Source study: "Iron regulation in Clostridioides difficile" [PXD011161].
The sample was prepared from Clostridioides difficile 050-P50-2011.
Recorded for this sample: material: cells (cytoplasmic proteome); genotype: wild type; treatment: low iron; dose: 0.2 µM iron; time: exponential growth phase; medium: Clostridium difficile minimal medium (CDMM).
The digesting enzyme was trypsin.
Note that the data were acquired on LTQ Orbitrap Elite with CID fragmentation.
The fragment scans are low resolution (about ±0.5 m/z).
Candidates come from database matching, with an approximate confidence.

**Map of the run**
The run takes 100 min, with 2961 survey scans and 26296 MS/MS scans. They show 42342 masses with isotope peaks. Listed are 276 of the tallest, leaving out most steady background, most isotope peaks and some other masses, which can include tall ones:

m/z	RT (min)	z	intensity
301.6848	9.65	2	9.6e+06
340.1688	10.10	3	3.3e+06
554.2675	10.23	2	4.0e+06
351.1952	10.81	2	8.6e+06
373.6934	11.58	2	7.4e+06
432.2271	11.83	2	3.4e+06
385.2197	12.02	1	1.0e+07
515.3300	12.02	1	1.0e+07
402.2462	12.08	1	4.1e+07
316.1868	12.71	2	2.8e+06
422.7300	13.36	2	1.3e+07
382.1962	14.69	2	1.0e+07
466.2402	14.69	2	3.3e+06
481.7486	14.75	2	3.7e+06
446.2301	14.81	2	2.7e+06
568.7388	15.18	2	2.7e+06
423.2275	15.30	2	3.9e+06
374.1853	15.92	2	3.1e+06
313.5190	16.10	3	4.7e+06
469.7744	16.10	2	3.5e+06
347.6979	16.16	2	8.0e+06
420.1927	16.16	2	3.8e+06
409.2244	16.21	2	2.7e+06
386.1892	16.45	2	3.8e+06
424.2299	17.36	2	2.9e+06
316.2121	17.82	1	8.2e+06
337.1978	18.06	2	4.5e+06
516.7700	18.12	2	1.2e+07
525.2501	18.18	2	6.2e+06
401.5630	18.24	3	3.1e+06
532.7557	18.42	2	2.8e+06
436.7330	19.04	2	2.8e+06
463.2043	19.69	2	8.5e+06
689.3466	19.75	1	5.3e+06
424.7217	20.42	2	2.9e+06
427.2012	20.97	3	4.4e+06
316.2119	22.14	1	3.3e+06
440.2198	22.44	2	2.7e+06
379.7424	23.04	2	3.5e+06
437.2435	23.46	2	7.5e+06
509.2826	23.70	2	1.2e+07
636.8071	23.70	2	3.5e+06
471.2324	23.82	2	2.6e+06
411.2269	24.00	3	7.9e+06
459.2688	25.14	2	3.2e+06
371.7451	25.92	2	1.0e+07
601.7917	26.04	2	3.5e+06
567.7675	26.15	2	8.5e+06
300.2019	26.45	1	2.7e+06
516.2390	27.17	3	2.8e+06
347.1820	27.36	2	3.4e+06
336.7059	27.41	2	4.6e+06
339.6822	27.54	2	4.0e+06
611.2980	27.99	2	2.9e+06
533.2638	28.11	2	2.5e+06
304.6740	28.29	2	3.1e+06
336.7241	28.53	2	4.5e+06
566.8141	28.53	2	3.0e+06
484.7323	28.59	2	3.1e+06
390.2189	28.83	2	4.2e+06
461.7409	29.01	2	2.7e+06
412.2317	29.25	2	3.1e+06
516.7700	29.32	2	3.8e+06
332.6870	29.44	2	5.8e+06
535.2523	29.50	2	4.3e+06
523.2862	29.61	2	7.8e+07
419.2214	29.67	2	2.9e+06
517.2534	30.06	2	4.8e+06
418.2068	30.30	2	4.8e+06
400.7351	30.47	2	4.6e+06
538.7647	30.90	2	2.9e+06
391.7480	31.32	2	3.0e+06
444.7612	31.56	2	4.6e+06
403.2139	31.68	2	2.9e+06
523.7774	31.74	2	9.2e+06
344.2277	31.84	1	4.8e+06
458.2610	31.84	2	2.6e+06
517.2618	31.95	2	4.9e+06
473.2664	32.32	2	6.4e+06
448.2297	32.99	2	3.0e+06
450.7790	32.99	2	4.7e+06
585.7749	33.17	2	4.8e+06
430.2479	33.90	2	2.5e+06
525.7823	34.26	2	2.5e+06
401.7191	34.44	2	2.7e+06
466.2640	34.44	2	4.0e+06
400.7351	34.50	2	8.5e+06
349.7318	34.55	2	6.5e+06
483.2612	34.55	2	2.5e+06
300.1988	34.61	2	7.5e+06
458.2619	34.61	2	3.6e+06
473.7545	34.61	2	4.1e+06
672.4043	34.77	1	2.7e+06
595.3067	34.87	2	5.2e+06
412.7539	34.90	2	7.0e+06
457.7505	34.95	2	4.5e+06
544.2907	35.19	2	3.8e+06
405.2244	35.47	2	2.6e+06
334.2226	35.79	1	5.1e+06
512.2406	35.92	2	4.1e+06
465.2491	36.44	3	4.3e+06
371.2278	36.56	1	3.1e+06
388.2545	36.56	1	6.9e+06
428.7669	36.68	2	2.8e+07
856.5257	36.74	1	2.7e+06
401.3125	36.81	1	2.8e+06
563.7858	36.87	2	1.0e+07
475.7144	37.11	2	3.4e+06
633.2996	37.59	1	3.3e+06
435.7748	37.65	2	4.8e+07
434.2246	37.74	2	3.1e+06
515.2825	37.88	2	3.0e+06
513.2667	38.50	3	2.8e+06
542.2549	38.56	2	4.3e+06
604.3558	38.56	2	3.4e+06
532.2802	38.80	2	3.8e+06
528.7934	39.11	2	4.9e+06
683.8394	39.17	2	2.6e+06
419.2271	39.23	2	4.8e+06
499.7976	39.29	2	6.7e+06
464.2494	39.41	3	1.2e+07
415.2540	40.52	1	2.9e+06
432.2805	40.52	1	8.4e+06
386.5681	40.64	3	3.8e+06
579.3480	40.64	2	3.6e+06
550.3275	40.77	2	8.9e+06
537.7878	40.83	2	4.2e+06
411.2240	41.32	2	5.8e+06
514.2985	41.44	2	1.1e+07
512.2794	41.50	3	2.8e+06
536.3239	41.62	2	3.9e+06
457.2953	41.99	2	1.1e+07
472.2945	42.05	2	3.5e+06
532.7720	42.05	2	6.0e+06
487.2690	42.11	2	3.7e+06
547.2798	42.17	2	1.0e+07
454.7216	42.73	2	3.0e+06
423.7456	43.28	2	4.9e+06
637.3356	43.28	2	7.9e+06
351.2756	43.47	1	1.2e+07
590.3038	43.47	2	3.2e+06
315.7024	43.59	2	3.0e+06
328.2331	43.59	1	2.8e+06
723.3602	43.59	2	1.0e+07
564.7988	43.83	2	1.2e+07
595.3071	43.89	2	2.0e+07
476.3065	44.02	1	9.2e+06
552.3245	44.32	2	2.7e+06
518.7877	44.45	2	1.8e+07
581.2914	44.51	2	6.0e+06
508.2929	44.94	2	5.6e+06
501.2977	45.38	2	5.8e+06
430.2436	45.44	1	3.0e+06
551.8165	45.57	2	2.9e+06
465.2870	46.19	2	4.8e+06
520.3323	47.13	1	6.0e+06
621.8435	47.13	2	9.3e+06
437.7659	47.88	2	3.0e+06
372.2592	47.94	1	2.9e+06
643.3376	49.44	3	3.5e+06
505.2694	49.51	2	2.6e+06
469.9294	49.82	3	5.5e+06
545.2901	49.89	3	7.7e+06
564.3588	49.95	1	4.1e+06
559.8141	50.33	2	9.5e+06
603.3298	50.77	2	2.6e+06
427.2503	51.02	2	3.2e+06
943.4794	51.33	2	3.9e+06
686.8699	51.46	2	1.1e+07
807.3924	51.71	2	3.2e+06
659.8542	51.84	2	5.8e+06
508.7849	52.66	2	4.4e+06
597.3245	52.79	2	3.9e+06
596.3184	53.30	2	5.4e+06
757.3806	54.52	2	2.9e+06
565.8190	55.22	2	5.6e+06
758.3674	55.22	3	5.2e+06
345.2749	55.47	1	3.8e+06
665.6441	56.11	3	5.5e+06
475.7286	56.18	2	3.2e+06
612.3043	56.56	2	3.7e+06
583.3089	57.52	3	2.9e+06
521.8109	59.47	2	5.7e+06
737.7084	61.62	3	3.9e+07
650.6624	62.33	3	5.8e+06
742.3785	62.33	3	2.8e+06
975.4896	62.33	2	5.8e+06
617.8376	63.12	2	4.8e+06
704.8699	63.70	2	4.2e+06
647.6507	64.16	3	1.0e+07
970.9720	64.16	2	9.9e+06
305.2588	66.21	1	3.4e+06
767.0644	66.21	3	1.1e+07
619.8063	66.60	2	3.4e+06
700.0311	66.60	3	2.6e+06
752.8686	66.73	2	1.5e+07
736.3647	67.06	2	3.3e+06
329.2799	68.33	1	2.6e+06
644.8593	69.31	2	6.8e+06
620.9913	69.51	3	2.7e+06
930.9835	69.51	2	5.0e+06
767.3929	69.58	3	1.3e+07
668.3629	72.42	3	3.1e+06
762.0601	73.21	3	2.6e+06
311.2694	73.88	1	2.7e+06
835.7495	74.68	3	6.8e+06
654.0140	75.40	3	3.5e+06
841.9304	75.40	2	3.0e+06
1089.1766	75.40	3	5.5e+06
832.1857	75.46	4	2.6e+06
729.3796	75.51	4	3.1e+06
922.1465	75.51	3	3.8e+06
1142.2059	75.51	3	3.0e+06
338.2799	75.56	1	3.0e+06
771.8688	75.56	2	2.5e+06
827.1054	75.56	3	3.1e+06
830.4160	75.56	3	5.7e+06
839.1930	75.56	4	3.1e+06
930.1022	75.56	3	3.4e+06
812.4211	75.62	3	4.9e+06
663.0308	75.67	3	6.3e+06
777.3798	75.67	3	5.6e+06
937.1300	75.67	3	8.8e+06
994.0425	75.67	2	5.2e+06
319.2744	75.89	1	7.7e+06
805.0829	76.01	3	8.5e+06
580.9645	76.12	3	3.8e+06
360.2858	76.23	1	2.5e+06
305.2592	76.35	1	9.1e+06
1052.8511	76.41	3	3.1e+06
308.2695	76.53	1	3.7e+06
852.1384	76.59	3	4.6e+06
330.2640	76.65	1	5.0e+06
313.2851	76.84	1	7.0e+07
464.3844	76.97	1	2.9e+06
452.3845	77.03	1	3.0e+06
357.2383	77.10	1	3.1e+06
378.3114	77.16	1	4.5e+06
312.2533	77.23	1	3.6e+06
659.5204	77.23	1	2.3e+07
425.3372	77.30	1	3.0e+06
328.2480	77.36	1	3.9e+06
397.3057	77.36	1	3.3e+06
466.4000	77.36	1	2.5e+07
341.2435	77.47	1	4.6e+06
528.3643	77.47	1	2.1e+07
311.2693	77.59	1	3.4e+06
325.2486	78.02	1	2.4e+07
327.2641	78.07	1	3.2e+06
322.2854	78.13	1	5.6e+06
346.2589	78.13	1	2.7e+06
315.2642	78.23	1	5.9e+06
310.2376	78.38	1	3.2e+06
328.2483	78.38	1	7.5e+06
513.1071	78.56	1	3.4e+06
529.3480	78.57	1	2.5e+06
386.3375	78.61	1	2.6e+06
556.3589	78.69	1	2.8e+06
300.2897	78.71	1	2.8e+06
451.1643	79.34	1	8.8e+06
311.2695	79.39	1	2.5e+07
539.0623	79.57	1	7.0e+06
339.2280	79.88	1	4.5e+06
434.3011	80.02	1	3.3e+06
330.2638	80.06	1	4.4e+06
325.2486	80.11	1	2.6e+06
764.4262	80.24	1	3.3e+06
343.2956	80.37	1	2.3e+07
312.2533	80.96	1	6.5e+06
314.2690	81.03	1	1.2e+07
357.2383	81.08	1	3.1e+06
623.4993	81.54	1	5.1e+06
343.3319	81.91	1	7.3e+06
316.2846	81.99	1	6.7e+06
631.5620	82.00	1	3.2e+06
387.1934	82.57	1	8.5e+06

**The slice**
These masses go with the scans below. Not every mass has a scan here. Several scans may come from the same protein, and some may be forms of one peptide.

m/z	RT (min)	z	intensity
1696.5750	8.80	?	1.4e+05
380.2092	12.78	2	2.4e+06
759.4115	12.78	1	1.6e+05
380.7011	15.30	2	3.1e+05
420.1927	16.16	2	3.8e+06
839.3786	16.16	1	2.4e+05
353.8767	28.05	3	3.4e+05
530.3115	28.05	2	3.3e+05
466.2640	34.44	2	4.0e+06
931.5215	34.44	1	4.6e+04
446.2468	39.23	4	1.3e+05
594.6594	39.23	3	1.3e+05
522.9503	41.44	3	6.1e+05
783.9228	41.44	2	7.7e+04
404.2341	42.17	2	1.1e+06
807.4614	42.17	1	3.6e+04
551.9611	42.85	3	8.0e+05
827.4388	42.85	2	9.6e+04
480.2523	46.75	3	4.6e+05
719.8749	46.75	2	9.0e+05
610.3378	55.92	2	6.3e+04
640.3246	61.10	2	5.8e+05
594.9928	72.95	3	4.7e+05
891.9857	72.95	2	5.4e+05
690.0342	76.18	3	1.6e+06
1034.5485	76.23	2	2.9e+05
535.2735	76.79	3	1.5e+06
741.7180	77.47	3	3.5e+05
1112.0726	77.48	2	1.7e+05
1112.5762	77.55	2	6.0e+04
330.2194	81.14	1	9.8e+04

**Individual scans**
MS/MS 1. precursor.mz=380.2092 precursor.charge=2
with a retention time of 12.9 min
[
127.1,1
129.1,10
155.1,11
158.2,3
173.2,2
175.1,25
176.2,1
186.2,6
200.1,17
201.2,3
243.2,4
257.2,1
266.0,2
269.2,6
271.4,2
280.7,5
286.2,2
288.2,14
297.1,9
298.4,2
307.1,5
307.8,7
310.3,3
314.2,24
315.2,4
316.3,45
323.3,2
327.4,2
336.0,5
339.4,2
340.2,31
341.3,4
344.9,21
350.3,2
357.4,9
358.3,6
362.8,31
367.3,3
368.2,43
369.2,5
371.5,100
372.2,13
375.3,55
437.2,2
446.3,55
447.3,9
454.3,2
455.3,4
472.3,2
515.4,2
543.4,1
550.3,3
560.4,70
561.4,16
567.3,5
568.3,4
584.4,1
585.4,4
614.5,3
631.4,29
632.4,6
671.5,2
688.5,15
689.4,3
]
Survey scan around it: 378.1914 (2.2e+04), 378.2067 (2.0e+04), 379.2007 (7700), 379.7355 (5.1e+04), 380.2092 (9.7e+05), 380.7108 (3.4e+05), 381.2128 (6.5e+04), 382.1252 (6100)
Fragment ions: 175.1: y1 +R, 288.2: y2 +I, 375.3: y3 +S, 446.3: y4 +A, 560.4: y5 +N, 280.7: y5(2+), 631.4: y6 +A, 316.3: y6(2+), 688.5: y7 +G, 344.9: y7(2+), 129.1: b2 +AG, 200.1: b3 +A, 314.2: b4 +N, 472.3: b6 +AS, 585.4: b7 +I, 158.2: y1-NH3, 614.5: y6-NH3, 297.1: b4-NH3, 368.2: b5-NH3, 455.3: b6-NH3, 567.3: b7-H2O, 371.5: prec-H2O(2+), 369.2: b5-NH3 M+1, 447.3: y4 M+1, 561.4: y5 M+1, 632.4: y6 M+1, 689.4: y7 M+1
Candidate sequences: {"AGANASIR": "99%"}
From: Phosphoribosylformylglycinamidine synthase (purL, Q18CW3)

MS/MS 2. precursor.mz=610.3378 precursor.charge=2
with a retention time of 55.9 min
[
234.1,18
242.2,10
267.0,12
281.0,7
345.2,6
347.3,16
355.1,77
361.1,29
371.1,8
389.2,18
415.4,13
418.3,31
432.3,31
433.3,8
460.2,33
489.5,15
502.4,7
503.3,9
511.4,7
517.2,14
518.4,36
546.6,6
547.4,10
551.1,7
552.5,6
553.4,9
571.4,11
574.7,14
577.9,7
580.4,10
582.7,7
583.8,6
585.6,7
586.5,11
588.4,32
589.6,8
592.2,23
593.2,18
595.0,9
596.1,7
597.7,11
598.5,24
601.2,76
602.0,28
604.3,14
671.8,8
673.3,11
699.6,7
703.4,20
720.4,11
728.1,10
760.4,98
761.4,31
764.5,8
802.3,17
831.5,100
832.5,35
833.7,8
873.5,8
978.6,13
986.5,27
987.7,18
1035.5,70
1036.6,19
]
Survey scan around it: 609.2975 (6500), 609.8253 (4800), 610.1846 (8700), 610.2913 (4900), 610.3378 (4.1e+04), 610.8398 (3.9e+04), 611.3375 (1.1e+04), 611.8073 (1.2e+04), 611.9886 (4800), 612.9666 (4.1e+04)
Fragment ions: 234.1: y2 +SK, 347.3: y3 +I, 418.3: y4 +A, 547.4: y5 +E, 604.3: y6 +G, 703.4: y7 +V, 760.4: y8 +G, 831.5: y9 +A, 978.6: y10 +F, 1035.5: y11 +G, 518.4: y11(2+), 242.2: b3 +ALG, 389.2: b4 +F, 460.2: b5 +A, 517.2: b6 +G, 673.3: b8 +VG, 802.3: b9 +E, 873.5: b10 +A, 986.5: b11 +I, 361.1: a4, 432.3: a5, 601.2: prec-H2O(2+), 761.4: y8 M+1, 832.5: y9 M+1, 987.7: b11 M+1, 1036.6: y11 M+1
Candidate sequences: {"ALGFAGVGEAISK": "99%"}
From: Phosphoribosylformylglycinamidine synthase (purL, Q18CW3)

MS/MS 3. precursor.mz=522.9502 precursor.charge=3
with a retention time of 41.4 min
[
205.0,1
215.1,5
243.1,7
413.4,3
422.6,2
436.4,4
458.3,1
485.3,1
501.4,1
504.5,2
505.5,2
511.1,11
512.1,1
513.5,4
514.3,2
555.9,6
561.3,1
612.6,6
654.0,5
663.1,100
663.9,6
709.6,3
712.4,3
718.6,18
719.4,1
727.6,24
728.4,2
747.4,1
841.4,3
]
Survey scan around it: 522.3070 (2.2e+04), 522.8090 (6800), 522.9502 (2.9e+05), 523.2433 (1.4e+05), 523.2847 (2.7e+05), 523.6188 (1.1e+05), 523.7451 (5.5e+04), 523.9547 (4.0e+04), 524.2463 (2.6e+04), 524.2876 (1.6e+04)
Fragment ions: 747.4: y7, 555.9: y10(2+) +SYI, 612.6: y11(2+) +I, 663.1: y12(2+) +T, 727.6: y13(2+) +E, 243.1: b2 +IE, 654.0: y12-H2O(2+), 718.6: y13-H2O(2+), 215.1: a2
Candidate sequences: {"IETISYISQGEAKK": "90%"}
From: Phosphoribosylformylglycinamidine synthase (purL, Q18CW3)

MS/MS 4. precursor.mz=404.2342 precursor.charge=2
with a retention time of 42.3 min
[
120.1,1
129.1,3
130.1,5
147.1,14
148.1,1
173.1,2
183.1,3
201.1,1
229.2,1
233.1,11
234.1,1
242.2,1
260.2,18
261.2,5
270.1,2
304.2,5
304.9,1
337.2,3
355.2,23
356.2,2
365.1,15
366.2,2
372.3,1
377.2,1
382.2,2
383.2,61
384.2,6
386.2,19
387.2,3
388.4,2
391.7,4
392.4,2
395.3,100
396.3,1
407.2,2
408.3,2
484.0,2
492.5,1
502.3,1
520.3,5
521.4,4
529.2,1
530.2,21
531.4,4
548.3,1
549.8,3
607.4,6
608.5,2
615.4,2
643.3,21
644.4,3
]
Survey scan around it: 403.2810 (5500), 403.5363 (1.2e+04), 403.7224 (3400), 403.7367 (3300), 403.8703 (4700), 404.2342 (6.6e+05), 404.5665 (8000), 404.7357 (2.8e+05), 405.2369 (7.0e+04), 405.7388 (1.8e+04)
Fragment ions: 147.1: y1 +K, 407.2: y3 +FI, 607.4: y5 +SI, 304.2: y5(2+), 129.1: y1-H2O, 130.1: y1-NH3, 183.1: b2-H2O, 383.2: b4-H2O, 530.2: b5-H2O, 643.3: b6-H2O, 260.2: y2 or a3, 395.3: prec-H2O(2+), 384.2: b4-H2O M+1, 531.4: b5-H2O M+1, 608.5: y5 M+1, 644.4: b6-H2O M+1
Candidate sequences: {"EASIFIK": "85%"}
From: Phosphoribosylformylglycinamidine synthase (purL, Q18CW3)

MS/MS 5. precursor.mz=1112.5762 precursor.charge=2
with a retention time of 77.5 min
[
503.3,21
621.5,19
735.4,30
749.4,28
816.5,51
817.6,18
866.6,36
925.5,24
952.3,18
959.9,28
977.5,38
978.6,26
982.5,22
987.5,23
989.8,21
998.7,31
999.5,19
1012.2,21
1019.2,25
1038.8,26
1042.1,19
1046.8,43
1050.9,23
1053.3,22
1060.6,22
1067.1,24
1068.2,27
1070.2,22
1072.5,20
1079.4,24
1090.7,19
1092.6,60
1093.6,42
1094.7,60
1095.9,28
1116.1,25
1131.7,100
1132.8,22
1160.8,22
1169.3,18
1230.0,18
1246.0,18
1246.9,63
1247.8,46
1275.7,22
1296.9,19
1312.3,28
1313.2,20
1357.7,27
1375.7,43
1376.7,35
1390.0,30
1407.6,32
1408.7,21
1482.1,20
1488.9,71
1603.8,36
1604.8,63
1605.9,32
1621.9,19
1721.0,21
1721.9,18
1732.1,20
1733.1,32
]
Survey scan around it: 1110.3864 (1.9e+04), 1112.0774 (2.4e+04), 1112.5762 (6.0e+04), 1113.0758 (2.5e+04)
Fragment ions: 503.3: y4, 816.5: y7 +TIV, 1131.7: y10 +SID, 1246.9: y11 +D, 1375.7: y12 +E, 1488.9: y13 +I, 1603.8: y14 +D, 866.6: y15(2+) +K, 998.7: y17(2+) +TY, 735.4: b6, 977.5: b8 +IE, 1092.6: b9 +D, 1407.6: b12 +SID, 1621.9: b14 +TI, 1721.0: b15 +V, 982.5: b17(2+) +NE, 1357.7: y12-H2O, 1275.7: b11-NH3, 1604.8: b14-NH3, 817.6: y7 M+1, 978.6: b8 M+1, 1093.6: b9 M+1, 1132.8: y10 M+1, 1247.8: y11 M+1, 1376.7: y12 M+1, 1408.7: b12 M+1, 1605.9: b14-NH3 M+1, 1721.9: b15 M+1
Candidate sequences: {"NLTYKDIEDSIDTIVNEIK isolated at M+1": "99%"}
From: Phosphoribosylformylglycinamidine synthase (purL, Q18CW3)

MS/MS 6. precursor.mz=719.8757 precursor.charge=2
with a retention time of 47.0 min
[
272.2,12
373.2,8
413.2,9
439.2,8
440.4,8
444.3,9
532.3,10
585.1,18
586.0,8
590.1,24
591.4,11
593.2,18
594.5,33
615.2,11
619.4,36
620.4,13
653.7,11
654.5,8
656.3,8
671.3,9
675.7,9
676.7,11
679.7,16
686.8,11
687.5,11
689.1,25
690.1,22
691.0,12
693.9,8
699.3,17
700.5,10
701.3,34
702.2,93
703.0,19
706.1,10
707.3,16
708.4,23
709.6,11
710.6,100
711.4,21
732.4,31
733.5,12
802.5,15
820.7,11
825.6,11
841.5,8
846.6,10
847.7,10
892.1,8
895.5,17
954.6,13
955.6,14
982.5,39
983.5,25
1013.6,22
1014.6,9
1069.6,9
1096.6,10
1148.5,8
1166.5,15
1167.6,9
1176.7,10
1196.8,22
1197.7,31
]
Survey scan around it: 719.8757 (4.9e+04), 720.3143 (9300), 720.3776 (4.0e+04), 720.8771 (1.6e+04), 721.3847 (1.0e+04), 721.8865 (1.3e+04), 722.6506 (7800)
Fragment ions: 532.3: y5, 619.4: y6 +S, 732.4: y7 +I, 895.5: y8 +Y, 982.5: y9 +S, 1196.8: y11 +TI, 707.3: b6, 820.7: b7 +I, 802.5: b7-H2O, 710.6: prec-H2O(2+), 620.4: y6 M+1, 733.5: y7 M+1, 983.5: y9 M+1
Candidate sequences: {"IETISYISQGEAK": "99%"}
From: Phosphoribosylformylglycinamidine synthase (purL, Q18CW3)

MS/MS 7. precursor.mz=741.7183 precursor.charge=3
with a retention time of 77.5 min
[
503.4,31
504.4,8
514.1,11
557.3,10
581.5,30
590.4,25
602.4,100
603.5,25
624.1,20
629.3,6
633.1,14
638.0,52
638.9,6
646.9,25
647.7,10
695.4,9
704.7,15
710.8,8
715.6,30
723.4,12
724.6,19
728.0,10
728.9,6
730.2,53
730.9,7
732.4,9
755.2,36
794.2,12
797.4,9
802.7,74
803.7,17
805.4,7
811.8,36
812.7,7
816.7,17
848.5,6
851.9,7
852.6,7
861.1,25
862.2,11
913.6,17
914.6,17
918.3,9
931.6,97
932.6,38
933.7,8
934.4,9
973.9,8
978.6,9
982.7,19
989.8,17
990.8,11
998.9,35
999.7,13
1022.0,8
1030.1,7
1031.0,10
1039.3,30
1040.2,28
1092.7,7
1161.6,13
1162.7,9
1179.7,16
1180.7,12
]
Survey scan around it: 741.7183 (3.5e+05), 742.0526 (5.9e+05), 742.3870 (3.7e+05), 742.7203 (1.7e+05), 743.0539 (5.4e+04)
Fragment ions: 503.4: y4, 602.4: y5 +V, 715.6: y6 +I, 816.7: y7 +T, 931.6: y8 +D, 624.1: y11(2+) +DSI, 802.7: y14(2+) +DIE, 998.9: y17(2+) +TYK, 848.5: b7, 1092.7: b9 +ED, 1179.7: b10 +S, 590.4: b10(2+), 646.9: b11(2+) +I, 704.7: b12(2+) +D, 755.2: b13(2+) +T, 811.8: b14(2+) +I, 861.1: b15(2+) +V, 918.3: b16(2+) +N, 982.7: b17(2+) +E, 1039.3: b18(2+) +I, 913.6: y8-H2O, 914.6: y8-NH3, 581.5: b10-H2O(2+), 638.0: b11-H2O(2+), 695.4: b12-H2O(2+), 1030.1: b18-H2O(2+), 504.4: y4 M+1, 603.5: y5 M+1, 932.6: y8 M+1, 1180.7: b10 M+1
Candidate sequences: {"NLTYKDIEDSIDTIVNEIK": "99%"}
From: Phosphoribosylformylglycinamidine synthase (purL, Q18CW3)

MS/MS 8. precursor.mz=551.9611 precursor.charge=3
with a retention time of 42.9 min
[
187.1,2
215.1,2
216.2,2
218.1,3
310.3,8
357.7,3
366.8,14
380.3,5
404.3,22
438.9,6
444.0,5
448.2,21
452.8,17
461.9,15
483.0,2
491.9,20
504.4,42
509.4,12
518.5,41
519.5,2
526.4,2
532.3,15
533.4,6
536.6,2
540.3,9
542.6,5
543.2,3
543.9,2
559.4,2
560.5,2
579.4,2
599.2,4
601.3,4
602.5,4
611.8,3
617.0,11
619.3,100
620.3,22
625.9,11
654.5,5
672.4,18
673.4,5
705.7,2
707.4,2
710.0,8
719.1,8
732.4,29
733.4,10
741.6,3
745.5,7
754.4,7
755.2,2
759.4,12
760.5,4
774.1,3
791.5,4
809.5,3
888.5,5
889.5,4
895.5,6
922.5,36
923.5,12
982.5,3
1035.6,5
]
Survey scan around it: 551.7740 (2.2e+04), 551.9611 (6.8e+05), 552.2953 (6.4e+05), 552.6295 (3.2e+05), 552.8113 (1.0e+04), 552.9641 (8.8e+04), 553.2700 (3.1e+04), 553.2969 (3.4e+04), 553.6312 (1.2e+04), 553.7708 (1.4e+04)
Relative to scan 6, the neutral mass is about 215.12 Da heavier. The peaks in common include that scan's y5, y6, y7, y8 and y9. Shifted by that mass: that scan's b6 to 922.5 (b8 here), b7 to 1035.6 (b9 here).
Fragment ions: 218.1: y2 +AK, 404.3: y4 +GE, 532.3: y5 +Q, 619.3: y6 +S, 310.3: y6(2+), 732.4: y7 +I, 366.8: y7(2+), 895.5: y8 +Y, 448.2: y8(2+), 982.5: y9 +S, 491.9: y9(2+), 216.2: b2 +SK, 559.4: b5 +IET, 672.4: b6 +I, 759.4: b7 +S, 380.3: b7(2+), 922.5: b8 +Y, 461.9: b8(2+), 1035.6: b9 +I, 518.5: b9(2+), 625.9: b11(2+) +SQ, 719.1: b13(2+) +GE, 754.4: b14(2+) +A, 601.3: y6-H2O, 452.8: b8-H2O(2+), 509.4: b9-H2O(2+), 617.0: b11-H2O(2+), 533.4: y5 M+1, 620.3: y6 M+1, 673.4: b6 M+1, 733.4: y7 M+1, 760.5: b7 M+1, 923.5: b8 M+1
Candidate sequences: {"SKIETISYISQGEAK": "99%"}
From: Phosphoribosylformylglycinamidine synthase (purL, Q18CW3)

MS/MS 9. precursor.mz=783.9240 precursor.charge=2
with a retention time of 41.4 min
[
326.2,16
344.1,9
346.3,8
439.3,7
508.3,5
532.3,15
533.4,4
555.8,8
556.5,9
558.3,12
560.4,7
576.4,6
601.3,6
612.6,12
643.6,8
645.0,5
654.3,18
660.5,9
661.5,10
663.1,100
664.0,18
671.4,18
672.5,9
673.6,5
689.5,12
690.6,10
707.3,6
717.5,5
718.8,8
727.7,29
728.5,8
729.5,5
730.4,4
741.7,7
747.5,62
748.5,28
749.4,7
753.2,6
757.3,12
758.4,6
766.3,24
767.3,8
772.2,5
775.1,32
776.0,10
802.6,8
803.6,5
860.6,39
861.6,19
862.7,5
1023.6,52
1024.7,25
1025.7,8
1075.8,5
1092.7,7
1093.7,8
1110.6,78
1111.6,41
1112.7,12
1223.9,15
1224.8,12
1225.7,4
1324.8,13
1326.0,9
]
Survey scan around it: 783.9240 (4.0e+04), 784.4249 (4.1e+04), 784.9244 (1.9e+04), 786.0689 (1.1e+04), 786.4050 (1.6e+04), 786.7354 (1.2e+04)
Same neutral mass as scan 3, in a different charge state and at about the same time. The peaks in common include that scan's y7, y10(2+), y11(2+), y12(2+) and y13(2+).
Fragment ions: 346.3: y3 +AKK, 532.3: y5 +GE, 660.5: y6 +Q, 747.5: y7 +S, 860.6: y8 +I, 1023.6: y9 +Y, 1110.6: y10 +S, 555.8: y10(2+), 1223.9: y11 +I, 612.6: y11(2+), 1324.8: y12 +T, 663.1: y12(2+), 727.7: y13(2+) +E, 707.3: b6, 1093.7: y10-NH3, 326.2: b3-H2O, 439.3: b4-H2O, 689.5: b6-H2O, 775.1: prec-H2O(2+), 533.4: y5 M+1, 748.5: y7 M+1, 861.6: y8 M+1, 1024.7: y9 M+1, 1111.6: y10 M+1, 1224.8: y11 M+1, 1326.0: y12 M+1
Candidate sequences: {"IETISYISQGEAKK": "99%"}
From: Phosphoribosylformylglycinamidine synthase (purL, Q18CW3)

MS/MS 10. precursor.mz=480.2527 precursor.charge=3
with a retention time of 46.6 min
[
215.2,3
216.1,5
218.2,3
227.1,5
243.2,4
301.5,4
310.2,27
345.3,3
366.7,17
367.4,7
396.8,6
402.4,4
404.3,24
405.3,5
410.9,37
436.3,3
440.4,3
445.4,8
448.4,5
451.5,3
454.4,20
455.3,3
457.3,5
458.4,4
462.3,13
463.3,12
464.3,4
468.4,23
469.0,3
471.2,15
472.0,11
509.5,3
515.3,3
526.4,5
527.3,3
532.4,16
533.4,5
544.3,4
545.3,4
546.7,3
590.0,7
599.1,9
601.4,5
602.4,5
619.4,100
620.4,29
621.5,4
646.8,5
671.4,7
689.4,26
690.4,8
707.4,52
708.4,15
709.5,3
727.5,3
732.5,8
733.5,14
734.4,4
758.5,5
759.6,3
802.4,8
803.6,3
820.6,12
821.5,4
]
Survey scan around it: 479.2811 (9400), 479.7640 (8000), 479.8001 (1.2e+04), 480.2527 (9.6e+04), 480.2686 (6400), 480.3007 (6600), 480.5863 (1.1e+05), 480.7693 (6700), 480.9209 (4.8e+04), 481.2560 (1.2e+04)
Same neutral mass as scan 6, at another charge and at about the same time. Recurring here: scan 6's b6, b7, y5, y6 and y7.
Fragment ions: 218.2: y2 +AK, 404.3: y4 +GE, 532.4: y5 +Q, 619.4: y6 +S, 310.2: y6(2+), 732.5: y7 +I, 366.7: y7(2+), 448.4: y8(2+) +Y, 599.1: y11(2+) +TIS, 243.2: b2 +IE, 457.3: b4 +TI, 544.3: b5 +S, 707.4: b6 +Y, 820.6: b7 +I, 410.9: b7(2+), 454.4: b8(2+) +S, 515.3: y5-NH3, 689.4: b6-H2O, 215.2: a2, 405.3: y4 M+1, 533.4: y5 M+1, 620.4: y6 M+1, 690.4: b6-H2O M+1, 708.4: b6 M+1, 821.5: b7 M+1
Candidate sequences: {"IETISYISQGEAK": "99%"}
From: Phosphoribosylformylglycinamidine synthase (purL, Q18CW3)

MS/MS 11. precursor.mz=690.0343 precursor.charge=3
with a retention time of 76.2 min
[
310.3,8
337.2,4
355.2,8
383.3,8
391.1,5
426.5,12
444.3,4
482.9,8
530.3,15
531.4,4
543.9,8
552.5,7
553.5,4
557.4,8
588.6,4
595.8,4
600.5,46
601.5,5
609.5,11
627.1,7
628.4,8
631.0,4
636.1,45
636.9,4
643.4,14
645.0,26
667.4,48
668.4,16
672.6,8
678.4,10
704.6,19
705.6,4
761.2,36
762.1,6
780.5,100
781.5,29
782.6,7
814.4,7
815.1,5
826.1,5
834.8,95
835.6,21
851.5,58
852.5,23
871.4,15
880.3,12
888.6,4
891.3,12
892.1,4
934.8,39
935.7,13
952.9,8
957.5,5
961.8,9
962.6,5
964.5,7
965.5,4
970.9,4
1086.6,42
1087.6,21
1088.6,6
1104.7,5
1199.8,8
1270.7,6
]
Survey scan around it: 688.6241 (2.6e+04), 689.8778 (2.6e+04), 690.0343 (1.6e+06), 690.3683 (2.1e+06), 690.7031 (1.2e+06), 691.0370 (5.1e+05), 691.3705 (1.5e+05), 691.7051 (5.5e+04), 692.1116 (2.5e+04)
Fragment ions: 310.3: y2 +YK, 552.5: y4 +EL, 667.4: y5 +D, 780.5: y6 +L, 851.5: y7 +A, 426.5: y7(2+), 964.5: y8 +L, 482.9: y8(2+), 704.6: y12(2+), 761.2: y13(2+) +I, 834.8: y14(2+) +F, 891.3: y15(2+) +I, 934.8: y16(2+) +S, 1104.7: b10, 609.5: b11(2+) +L, 645.0: b12(2+) +A, 880.3: b16(2+), 961.8: b17(2+) +Y, 383.3: b4-H2O, 530.3: b5-H2O, 643.4: b6-H2O, 1086.6: b10-H2O, 1199.8: b11-H2O, 600.5: b11-H2O(2+), 1270.7: b12-H2O, 636.1: b12-H2O(2+), 871.4: b16-H2O(2+) or b16-NH3(2+), 952.9: b17-H2O(2+) or b17-NH3(2+), 531.4: b5-H2O M+1, 668.4: y5 M+1, 781.5: y6 M+1, 852.5: y7 M+1, 965.5: y8 M+1, 1087.6: b10-H2O M+1
Candidate sequences: {"EASIFIKGEELALDELYK": "99%"}
From: Phosphoribosylformylglycinamidine synthase (purL, Q18CW3)

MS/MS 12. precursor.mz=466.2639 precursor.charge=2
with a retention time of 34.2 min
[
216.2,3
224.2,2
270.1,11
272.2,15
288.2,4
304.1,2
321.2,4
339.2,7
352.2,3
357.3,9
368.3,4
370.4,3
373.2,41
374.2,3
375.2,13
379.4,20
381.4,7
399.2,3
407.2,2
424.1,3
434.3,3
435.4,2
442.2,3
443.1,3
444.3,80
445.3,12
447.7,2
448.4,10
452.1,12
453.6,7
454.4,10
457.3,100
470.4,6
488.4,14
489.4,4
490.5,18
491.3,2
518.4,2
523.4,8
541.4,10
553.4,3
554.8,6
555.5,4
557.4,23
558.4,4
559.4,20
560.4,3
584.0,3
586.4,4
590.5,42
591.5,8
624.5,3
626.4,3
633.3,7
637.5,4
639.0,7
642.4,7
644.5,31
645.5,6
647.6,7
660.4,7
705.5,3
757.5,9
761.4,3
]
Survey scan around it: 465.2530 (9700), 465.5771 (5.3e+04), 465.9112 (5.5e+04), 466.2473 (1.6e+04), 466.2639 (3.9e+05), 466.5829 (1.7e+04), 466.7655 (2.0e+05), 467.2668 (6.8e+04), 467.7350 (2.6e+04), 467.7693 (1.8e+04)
Fragment ions: 272.2: y2 +PR, 373.2: y3 +T, 444.3: y4 +A, 557.4: y5 +I, 644.5: y6 +S, 379.4: y7(2+) +L, 288.2: b3 +SSL, 375.2: b4 +S, 488.4: b5 +I, 559.4: b6 +A, 660.4: b7 +T, 626.4: y6-H2O, 270.1: b3-H2O, 357.3: b4-H2O, 470.4: b5-H2O, 541.4: b6-H2O, 642.4: b7-H2O, 757.5: y7 or b8, 457.3: prec-H2O(2+), 374.2: y3 M+1, 445.3: y4 M+1, 489.4: b5 M+1, 558.4: y5 M+1, 560.4: b6 M+1, 645.5: y6 M+1
Candidate sequences: {"SSLSIATPR": "99%"}
From: Phosphoribosylformylglycinamidine synthase (purL, Q18CW3)

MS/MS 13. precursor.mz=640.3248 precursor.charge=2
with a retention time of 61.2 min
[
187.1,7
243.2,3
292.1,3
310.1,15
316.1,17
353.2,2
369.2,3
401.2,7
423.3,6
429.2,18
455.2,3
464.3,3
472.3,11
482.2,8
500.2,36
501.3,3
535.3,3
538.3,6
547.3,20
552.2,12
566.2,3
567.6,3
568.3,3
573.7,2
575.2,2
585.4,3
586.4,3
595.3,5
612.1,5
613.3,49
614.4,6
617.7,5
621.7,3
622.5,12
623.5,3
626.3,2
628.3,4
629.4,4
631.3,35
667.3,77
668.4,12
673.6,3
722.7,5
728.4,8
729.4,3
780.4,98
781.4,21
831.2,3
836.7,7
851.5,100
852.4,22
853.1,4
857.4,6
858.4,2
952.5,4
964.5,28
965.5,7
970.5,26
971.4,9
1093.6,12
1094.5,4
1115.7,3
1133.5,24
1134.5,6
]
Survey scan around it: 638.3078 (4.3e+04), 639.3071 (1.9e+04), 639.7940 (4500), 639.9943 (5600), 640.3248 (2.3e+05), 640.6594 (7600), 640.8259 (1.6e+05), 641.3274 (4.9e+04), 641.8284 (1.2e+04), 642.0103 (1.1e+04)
Against scan 11, the neutral mass is about 788.45 Da lighter. The peaks in common include scan 11's y2, y4, y5, y6, y7 and y8. Shifted by that mass: scan 11's b10 to 316.1 (b3 here).
Fragment ions: 310.1: y2 +YK, 423.3: y3 +L, 552.2: y4 +E, 667.3: y5 +D, 780.4: y6 +L, 851.5: y7 +A, 964.5: y8 +L, 1093.6: y9 +E, 547.3: y9(2+), 187.1: b2 +GE, 316.1: b3 +E, 429.2: b4 +L, 500.2: b5 +A, 613.3: b6 +L, 728.4: b7 +D, 857.4: b8 +E, 970.5: b9 +L, 1133.5: b10 +Y, 292.1: y2-H2O, 535.3: y4-NH3, 482.2: b5-H2O, 595.3: b6-H2O, 952.5: b9-H2O, 1115.7: b10-H2O, 401.2: a4, 472.3: a5, 585.4: a6, 631.3: prec-H2O(2+), 501.3: b5 M+1, 614.4: b6 M+1, 668.4: y5 M+1, 729.4: b7 M+1, 781.4: y6 M+1, 852.4: y7 M+1, 858.4: b8 M+1, 965.5: y8 M+1, 971.4: b9 M+1, 1094.5: y9 M+1, 1134.5: b10 M+1
Candidate sequences: {"GEELALDELYK": "99%"}
From: Phosphoribosylformylglycinamidine synthase (purL, Q18CW3)

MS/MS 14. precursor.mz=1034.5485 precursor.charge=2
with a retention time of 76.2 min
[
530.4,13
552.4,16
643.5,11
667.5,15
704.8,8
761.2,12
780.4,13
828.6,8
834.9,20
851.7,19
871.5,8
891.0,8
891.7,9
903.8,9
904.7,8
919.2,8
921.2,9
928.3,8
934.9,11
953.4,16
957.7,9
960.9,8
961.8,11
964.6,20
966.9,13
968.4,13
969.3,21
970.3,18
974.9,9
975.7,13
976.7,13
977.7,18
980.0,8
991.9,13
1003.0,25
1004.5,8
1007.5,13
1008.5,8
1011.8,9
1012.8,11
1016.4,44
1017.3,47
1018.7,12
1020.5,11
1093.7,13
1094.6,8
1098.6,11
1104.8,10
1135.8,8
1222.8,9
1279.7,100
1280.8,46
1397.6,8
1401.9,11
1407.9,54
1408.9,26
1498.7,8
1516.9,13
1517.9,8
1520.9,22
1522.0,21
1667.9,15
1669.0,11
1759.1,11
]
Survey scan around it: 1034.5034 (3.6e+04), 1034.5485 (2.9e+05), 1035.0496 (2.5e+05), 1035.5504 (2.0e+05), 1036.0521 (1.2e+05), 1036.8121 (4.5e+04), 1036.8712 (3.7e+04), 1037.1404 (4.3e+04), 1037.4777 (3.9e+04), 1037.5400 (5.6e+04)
The same neutral mass as scan 11, at another charge and at about the same time. The peaks in common include scan 11's y5, y6, y7, y8, y13(2+), y14(2+), y15(2+) and y16(2+).
Fragment ions: 552.4: y4, 667.5: y5 +D, 780.4: y6 +L, 851.7: y7 +A, 964.6: y8 +L, 1093.7: y9 +E, 1222.8: y10 +E, 1279.7: y11 +G, 1407.9: y12 +K, 1520.9: y13 +I, 761.2: y13(2+), 1667.9: y14 +F, 834.9: y14(2+), 891.0: y15(2+) +I, 934.9: y16(2+) +S, 975.7: b9, 1104.8: b10 +E, 1401.9: b13 +LAL, 1516.9: b14 +D, 1759.1: b16 +EL, 530.4: b5-H2O, 643.5: b6-H2O, 828.6: b8-H2O, 957.7: b9-H2O, 1094.6: y9 M+1, 1280.8: y11 M+1, 1408.9: y12 M+1, 1517.9: b14 M+1, 1522.0: y13 M+1, 1669.0: y14 M+1
Candidate sequences: {"EASIFIKGEELALDELYK": "99%"}
From: Phosphoribosylformylglycinamidine synthase (purL, Q18CW3)

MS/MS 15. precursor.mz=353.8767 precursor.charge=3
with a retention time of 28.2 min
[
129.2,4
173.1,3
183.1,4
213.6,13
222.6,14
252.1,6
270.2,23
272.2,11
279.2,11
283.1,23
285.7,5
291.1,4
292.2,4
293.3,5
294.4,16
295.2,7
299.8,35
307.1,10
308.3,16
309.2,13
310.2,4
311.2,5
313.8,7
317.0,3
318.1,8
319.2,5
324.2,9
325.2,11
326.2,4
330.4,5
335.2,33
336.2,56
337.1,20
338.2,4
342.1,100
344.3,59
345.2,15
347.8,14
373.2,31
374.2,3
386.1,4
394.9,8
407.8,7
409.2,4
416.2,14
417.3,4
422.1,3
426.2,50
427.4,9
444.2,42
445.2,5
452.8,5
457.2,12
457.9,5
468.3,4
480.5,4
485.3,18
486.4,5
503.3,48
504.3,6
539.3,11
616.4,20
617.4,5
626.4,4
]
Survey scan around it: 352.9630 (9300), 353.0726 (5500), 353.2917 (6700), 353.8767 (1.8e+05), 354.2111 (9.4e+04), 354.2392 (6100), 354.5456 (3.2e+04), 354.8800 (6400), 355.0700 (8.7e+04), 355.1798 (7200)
Against scan 12, this peptide measures about 128.10 Da heavier. The peaks in common include scan 12's y2, y3 and y4. Shifted by that mass: scan 12's b3 to 416.2 (b4 here), b4 to 503.3 (b5 here), b5 to 616.4 (b6 here).
Fragment ions: 272.2: y2 +PR, 373.2: y3 +T, 444.2: y4 +A, 222.6: y4(2+), 279.2: y5(2+) +I, 416.2: b4, 503.3: b5 +S, 616.4: b6 +I, 344.3: b7(2+) +A, 394.9: b8(2+) +T, 426.2: y4-H2O, 539.3: y5-H2O, 270.2: y5-H2O(2+), 485.3: b5-H2O, 299.8: b6-H2O(2+), 335.2: b7-H2O(2+), 374.2: y3 M+1, 417.3: b4 M+1, 427.4: y4-H2O M+1, 445.2: y4 M+1, 486.4: b5-H2O M+1, 504.3: b5 M+1, 617.4: b6 M+1
Candidate sequences: {"KSSLSIATPR": "99%"}
From: Phosphoribosylformylglycinamidine synthase (purL, Q18CW3)

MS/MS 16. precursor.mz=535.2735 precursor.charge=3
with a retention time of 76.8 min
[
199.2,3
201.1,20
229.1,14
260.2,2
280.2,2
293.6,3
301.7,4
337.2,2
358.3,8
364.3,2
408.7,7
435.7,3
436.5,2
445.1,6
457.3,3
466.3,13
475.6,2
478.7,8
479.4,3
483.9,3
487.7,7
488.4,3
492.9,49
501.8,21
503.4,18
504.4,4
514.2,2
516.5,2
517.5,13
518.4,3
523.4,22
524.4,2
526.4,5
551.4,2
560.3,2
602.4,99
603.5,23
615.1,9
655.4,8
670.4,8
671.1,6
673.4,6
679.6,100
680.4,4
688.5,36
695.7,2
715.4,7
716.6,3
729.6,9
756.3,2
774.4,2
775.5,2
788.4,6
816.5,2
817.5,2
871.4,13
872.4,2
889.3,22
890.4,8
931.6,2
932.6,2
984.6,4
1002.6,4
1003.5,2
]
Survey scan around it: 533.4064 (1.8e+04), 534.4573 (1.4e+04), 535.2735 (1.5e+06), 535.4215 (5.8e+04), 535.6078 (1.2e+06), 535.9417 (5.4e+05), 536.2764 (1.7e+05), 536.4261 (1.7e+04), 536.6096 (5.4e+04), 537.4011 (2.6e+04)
Against scan 7, the neutral mass is about 619.33 Da lighter. Recurring here: scan 7's y4, y5, y6, y7 and y8. Shifted by that mass, divided by the ion's charge: scan 7's b7 to 229.1 (b2 here), b10 to 560.3 (b5 here), b14(2+) to 501.8 (b9(2+) here), b15(2+) to 551.4 (b10(2+) here), b18(2+) to 729.6 (b13(2+) here).
Fragment ions: 260.2: y2 +IK, 503.4: y4 +NE, 602.4: y5 +V, 715.4: y6 +I, 816.5: y7 +T, 931.6: y8 +D, 466.3: y8(2+), 688.5: y12(2+), 229.1: b2 +DI, 560.3: b5 +EDS, 673.4: b6 +I, 788.4: b7 +D, 889.3: b8 +T, 1002.6: b9 +I, 501.8: b9(2+), 551.4: b10(2+) +V, 729.6: b13(2+) +NEI, 615.1: y11-H2O(2+), 679.6: y12-H2O(2+), 655.4: b6-H2O, 871.4: b8-H2O, 492.9: b9-H2O(2+), 201.1: a2, 504.4: y4 M+1, 603.5: y5 M+1, 716.6: y6 M+1, 872.4: b8-H2O M+1, 890.4: b8 M+1, 1003.5: b9 M+1
Candidate sequences: {"DIEDSIDTIVNEIK": "99%"}
From: Phosphoribosylformylglycinamidine synthase (purL, Q18CW3)

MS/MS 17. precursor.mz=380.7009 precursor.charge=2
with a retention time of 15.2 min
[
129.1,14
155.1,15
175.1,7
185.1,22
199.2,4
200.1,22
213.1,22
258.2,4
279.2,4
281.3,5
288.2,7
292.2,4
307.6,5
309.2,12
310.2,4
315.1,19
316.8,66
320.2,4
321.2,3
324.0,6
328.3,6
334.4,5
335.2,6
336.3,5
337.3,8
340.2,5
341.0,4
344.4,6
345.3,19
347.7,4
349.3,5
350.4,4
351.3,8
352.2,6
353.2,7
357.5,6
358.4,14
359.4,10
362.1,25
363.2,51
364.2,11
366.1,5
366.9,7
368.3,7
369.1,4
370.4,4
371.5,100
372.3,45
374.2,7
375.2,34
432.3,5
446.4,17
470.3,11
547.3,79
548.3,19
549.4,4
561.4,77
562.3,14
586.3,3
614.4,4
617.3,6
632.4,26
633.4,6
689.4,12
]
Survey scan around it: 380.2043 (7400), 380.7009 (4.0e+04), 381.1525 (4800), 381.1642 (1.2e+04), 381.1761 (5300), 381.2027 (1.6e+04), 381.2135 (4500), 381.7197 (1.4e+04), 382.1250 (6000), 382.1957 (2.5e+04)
Compared with scan 1, this peptide measures about 0.98 Da heavier. Shared peaks include that scan's b2, b3, y1, y2, y3, y4, y6(2+) and y7(2+).
Fragment ions: 175.1: y1 +R, 288.2: y2 +I, 375.2: y3 +S, 446.4: y4 +A, 561.4: y5 +N[Deamidated], 632.4: y6 +A, 316.8: y6(2+), 689.4: y7 +G, 345.3: y7(2+), 129.1: b2 +AG, 200.1: b3 +A, 315.1: b4 +N[Deamidated], 586.3: b7 +ASI, 614.4: y6-H2O, 371.5: prec-H2O(2+), 562.3: y5 M+1, 633.4: y6 M+1
Candidate sequences: {"AGAN[Deamidated]ASIR": "99%"}
From: Phosphoribosylformylglycinamidine synthase (purL, Q18CW3)

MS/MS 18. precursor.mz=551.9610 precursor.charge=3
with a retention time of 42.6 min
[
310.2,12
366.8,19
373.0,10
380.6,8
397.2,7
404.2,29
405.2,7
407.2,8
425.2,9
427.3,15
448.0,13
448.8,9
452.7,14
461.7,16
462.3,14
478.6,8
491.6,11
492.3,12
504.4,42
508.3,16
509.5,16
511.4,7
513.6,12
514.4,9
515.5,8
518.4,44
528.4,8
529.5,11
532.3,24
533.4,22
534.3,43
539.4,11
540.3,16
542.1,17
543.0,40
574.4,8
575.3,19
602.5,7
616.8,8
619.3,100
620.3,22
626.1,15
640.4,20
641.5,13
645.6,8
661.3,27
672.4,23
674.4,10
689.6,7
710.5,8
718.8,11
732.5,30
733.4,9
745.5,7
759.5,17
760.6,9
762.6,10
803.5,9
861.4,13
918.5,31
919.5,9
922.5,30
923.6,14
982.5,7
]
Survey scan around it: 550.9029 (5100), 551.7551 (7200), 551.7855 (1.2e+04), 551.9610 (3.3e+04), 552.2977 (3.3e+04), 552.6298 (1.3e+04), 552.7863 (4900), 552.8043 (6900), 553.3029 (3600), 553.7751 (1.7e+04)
The same precursor as scan 8 and at about the same time. Shared peaks include that scan's b13(2+), y4, y5, y6, y6(2+), y7, y7(2+) and y9.
Fragment ions: 404.2: y4, 532.3: y5 +Q, 619.3: y6 +S, 310.2: y6(2+), 732.5: y7 +I, 366.8: y7(2+), 982.5: y9 +SY, 672.4: b6, 922.5: b8 +SY, 461.7: b8(2+), 518.4: b9(2+) +I, 626.1: b11(2+) +SQ, 718.8: b13(2+) +GE, 616.8: b11-H2O(2+), 745.5: b14-H2O(2+), 405.2: y4 M+1, 620.3: y6 M+1, 733.4: y7 M+1, 923.6: b8 M+1
Candidate sequences: {"SKIETISYISQGEAK": "99%"}
From: Phosphoribosylformylglycinamidine synthase (purL, Q18CW3)

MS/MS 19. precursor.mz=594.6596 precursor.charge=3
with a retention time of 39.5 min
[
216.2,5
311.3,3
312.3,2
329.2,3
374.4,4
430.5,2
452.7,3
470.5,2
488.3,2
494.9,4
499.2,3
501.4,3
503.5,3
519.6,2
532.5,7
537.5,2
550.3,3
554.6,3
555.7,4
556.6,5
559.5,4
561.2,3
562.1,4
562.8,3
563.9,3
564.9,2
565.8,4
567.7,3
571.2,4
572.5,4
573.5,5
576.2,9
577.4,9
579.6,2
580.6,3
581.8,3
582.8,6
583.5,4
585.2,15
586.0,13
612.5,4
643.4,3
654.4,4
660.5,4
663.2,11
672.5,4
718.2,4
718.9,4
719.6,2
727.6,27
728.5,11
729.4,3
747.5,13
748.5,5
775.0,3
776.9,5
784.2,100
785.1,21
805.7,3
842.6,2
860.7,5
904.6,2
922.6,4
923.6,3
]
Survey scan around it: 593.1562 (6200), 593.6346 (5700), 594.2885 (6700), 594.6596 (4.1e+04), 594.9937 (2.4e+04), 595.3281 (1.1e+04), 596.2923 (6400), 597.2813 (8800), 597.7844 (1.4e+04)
Relative to scan 8, the neutral mass is about 128.10 Da heavier. Recurring here: scan 8's b2, b5, b6 and b8. Shifted by that mass: that scan's y4 to 532.5 (y5 here), y5 to 660.5 (y6 here), y6 to 747.5 (y7 here), y7 to 860.7 (y8 here).
Fragment ions: 532.5: y5, 660.5: y6 +Q, 747.5: y7 +S, 860.7: y8 +I, 612.5: y11(2+) +ISY, 663.2: y12(2+) +T, 727.6: y13(2+) +E, 784.2: y14(2+) +I, 216.2: b2 +SK, 559.5: b5 +IET, 672.5: b6 +I, 922.6: b8 +SY, 643.4: y6-NH3, 904.6: b8-H2O, 748.5: y7 M+1, 923.6: b8 M+1
Candidate sequences: {"SKIETISYISQGEAKK": "99%"}
From: Phosphoribosylformylglycinamidine synthase (purL, Q18CW3)

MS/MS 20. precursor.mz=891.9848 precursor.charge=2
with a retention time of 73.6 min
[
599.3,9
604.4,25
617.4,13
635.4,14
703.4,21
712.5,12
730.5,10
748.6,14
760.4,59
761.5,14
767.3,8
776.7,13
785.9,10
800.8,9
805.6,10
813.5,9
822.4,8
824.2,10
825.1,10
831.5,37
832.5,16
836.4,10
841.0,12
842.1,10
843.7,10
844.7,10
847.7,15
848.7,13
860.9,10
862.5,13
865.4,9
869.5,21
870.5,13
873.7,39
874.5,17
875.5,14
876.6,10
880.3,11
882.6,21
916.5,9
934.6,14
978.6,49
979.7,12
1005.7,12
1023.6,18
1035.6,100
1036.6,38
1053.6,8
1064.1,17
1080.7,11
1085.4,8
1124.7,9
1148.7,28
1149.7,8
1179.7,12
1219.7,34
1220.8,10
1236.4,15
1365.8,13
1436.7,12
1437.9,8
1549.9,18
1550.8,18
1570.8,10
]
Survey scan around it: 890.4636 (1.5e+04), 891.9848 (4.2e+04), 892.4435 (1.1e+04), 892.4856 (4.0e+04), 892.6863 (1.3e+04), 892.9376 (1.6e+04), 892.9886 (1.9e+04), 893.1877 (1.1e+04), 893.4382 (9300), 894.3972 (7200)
Compared with scan 2, the neutral mass is about 563.29 Da heavier. Shared peaks include scan 2's y6, y7, y8, y9, y10 and y11. Moved by the same mass: scan 2's b3 to 805.6 (b8 here), b5 to 1023.6 (b10 here), b6 to 1080.7 (b11 here), b9 to 1365.8 (b14 here), b10 to 1436.7 (b15 here).
Fragment ions: 604.4: y6, 703.4: y7 +V, 760.4: y8 +G, 831.5: y9 +A, 978.6: y10 +F, 1035.6: y11 +G, 1148.7: y12 +L, 1219.7: y13 +A, 1570.8: y16 +STY, 635.4: b6, 748.6: b7 +L, 805.6: b8 +G, 1023.6: b10 +FA, 1080.7: b11 +G, 1179.7: b12 +V, 1365.8: b14 +GE, 1436.7: b15 +A, 1549.9: b16 +I, 813.5: y9-H2O, 617.4: b6-H2O, 730.5: b7-H2O, 934.6: b9-H2O, 761.5: y8 M+1, 832.5: y9 M+1, 979.7: y10 M+1, 1036.6: y11 M+1, 1149.7: y12 M+1, 1220.8: y13 M+1, 1437.9: b15 M+1, 1550.8: b16 M+1
Candidate sequences: {"VLSTYALGFAGVGEAISK": "99%"}
From: Phosphoribosylformylglycinamidine synthase (purL, Q18CW3)

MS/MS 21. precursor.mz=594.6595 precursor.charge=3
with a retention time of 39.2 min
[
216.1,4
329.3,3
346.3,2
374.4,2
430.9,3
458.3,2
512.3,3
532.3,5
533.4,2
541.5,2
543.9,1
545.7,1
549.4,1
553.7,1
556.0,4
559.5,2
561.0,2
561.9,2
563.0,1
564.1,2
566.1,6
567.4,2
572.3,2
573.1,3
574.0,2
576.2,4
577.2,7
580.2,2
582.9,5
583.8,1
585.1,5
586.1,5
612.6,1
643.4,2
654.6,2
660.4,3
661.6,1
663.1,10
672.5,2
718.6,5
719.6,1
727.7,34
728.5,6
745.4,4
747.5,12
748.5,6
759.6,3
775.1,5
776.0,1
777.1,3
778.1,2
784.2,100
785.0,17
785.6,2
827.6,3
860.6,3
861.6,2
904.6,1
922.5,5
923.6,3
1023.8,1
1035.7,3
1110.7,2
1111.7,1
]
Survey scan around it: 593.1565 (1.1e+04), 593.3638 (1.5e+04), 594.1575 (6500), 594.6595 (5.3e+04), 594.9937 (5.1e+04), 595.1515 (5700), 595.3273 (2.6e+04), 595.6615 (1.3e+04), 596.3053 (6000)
Same precursor as scan 19 and at about the same time. Recurring here: that scan's b8, y5, y6, y7, y8, y12(2+), y13(2+) and y14(2+).
Fragment ions: 532.3: y5, 660.4: y6 +Q, 747.5: y7 +S, 860.6: y8 +I, 430.9: y8(2+), 512.3: y9(2+) +Y, 556.0: y10(2+) +S, 663.1: y12(2+) +TI, 727.7: y13(2+) +E, 784.2: y14(2+) +I, 216.1: b2 +SK, 559.5: b5 +IET, 672.5: b6 +I, 759.6: b7 +S, 922.5: b8 +Y, 1035.7: b9 +I, 561.9: b10(2+) +S, 533.4: y5 M+1, 661.6: y6 M+1, 748.5: y7 M+1, 861.6: y8 M+1, 923.6: b8 M+1
Candidate sequences: {"SKIETISYISQGEAKK": "99%"}
From: Phosphoribosylformylglycinamidine synthase (purL, Q18CW3)

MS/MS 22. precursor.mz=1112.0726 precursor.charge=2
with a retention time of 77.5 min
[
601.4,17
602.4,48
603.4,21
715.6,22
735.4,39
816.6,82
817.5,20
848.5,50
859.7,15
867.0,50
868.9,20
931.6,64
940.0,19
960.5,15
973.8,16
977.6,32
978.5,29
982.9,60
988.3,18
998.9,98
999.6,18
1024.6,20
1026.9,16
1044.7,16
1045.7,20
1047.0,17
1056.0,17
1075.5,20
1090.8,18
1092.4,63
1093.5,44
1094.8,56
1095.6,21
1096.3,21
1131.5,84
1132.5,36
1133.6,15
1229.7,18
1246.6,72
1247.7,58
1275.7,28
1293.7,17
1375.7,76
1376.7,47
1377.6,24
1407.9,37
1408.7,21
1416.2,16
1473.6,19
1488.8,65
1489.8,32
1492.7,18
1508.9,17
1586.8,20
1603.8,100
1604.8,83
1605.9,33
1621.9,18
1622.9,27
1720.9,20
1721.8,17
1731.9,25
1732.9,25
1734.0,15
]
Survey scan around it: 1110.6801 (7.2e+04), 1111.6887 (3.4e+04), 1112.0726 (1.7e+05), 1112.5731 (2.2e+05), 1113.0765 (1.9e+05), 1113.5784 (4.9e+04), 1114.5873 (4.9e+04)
The same neutral mass as scan 7, at another charge and at about the same time. Recurring here: that scan's b7, y5, y6, y7 and y8.
Fragment ions: 602.4: y5, 715.6: y6 +I, 816.6: y7 +T, 931.6: y8 +D, 1044.7: y9 +I, 1131.5: y10 +S, 1246.6: y11 +D, 1375.7: y12 +E, 1488.8: y13 +I, 1603.8: y14 +D, 1731.9: y15 +K, 735.4: b6, 848.5: b7 +I, 977.6: b8 +E, 1621.9: b14, 1720.9: b15 +V, 1229.7: y11-NH3, 960.5: b8-NH3, 1075.5: b9-NH3, 1275.7: b11-NH3, 817.5: y7 M+1, 1132.5: y10 M+1, 1247.7: y11 M+1, 1376.7: y12 M+1, 1489.8: y13 M+1, 1604.8: y14 M+1, 1721.8: b15 M+1, 1732.9: y15 M+1
Candidate sequences: {"NLTYKDIEDSIDTIVNEIK": "99%"}
From: Phosphoribosylformylglycinamidine synthase (purL, Q18CW3)

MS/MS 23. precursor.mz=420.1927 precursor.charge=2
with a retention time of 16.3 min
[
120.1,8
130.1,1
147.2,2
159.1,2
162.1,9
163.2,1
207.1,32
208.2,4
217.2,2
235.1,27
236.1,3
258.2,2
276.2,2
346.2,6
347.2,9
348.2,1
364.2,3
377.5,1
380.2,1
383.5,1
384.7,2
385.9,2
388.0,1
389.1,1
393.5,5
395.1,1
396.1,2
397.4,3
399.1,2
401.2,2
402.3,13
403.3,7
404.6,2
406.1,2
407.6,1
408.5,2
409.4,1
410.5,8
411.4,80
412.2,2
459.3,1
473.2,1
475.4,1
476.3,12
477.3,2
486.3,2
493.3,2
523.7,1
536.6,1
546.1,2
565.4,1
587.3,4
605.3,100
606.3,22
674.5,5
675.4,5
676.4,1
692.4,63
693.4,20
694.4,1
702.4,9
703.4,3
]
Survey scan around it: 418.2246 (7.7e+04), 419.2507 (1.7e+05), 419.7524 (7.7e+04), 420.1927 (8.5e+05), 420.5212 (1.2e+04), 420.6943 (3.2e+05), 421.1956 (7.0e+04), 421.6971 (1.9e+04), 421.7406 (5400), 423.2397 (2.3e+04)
Fragment ions: 147.2: y1 +K, 347.2: y3 +AE, 476.3: y4 +E, 605.3: y5 +E, 692.4: y6 +S, 235.1: b2 +FS, 364.2: b3 +E, 493.3: b4 +E, 258.2: y2-H2O, 587.3: y5-H2O, 217.2: b2-H2O, 346.2: b3-H2O, 207.1: a2, 411.4: prec-H2O(2+), 477.3: y4 M+1, 606.3: y5 M+1
Candidate sequences: {"FSEEAEK": "99%"}
From: Phosphoribosylformylglycinamidine synthase (purL, Q18CW3)

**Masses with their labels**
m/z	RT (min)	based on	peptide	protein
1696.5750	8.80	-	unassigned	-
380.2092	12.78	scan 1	AGANASIR	purL
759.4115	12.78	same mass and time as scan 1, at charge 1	AGANASIR	purL
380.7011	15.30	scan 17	AGAN[Deamidated]ASIR	purL
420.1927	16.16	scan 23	FSEEAEK	purL
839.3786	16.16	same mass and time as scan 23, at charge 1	FSEEAEK	purL
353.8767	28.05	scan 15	KSSLSIATPR	purL
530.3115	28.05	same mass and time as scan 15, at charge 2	KSSLSIATPR	purL
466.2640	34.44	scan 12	SSLSIATPR	purL
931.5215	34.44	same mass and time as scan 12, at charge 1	SSLSIATPR	purL
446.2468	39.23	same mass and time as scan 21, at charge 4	SKIETISYISQGEAKK	purL
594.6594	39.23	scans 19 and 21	SKIETISYISQGEAKK	purL
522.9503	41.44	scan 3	IETISYISQGEAKK	purL
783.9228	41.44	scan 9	IETISYISQGEAKK	purL
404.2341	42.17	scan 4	EASIFIK	purL
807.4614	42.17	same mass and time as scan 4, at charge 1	EASIFIK	purL
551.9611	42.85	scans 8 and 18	SKIETISYISQGEAK	purL
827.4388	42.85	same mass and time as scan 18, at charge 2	SKIETISYISQGEAK	purL
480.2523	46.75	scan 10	IETISYISQGEAK	purL
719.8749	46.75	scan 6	IETISYISQGEAK	purL
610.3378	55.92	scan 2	ALGFAGVGEAISK	purL
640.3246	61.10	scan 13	GEELALDELYK	purL
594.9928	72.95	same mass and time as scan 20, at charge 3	VLSTYALGFAGVGEAISK	purL
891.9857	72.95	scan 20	VLSTYALGFAGVGEAISK	purL
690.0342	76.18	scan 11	EASIFIKGEELALDELYK	purL
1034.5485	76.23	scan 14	EASIFIKGEELALDELYK	purL
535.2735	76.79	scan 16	DIEDSIDTIVNEIK	purL
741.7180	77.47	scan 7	NLTYKDIEDSIDTIVNEIK	purL
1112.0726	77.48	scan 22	NLTYKDIEDSIDTIVNEIK	purL
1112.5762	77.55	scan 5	NLTYKDIEDSIDTIVNEIK isolated at M+1	purL
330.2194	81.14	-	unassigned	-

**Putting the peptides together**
- Scans 1, 2, 3, 4, 5, 6, 7, 8, 9, 10, 11, 12, 13, 14, 15, 16, 17, 18, 19, 20, 21, 22 and 23: 15 peptides of Phosphoribosylformylglycinamidine synthase (purL, Q18CW3). These scans cover residues 871-888, 899-905, 946-963, 982-1006, 1028-1035 and 1039-1057 of its 1268 residues.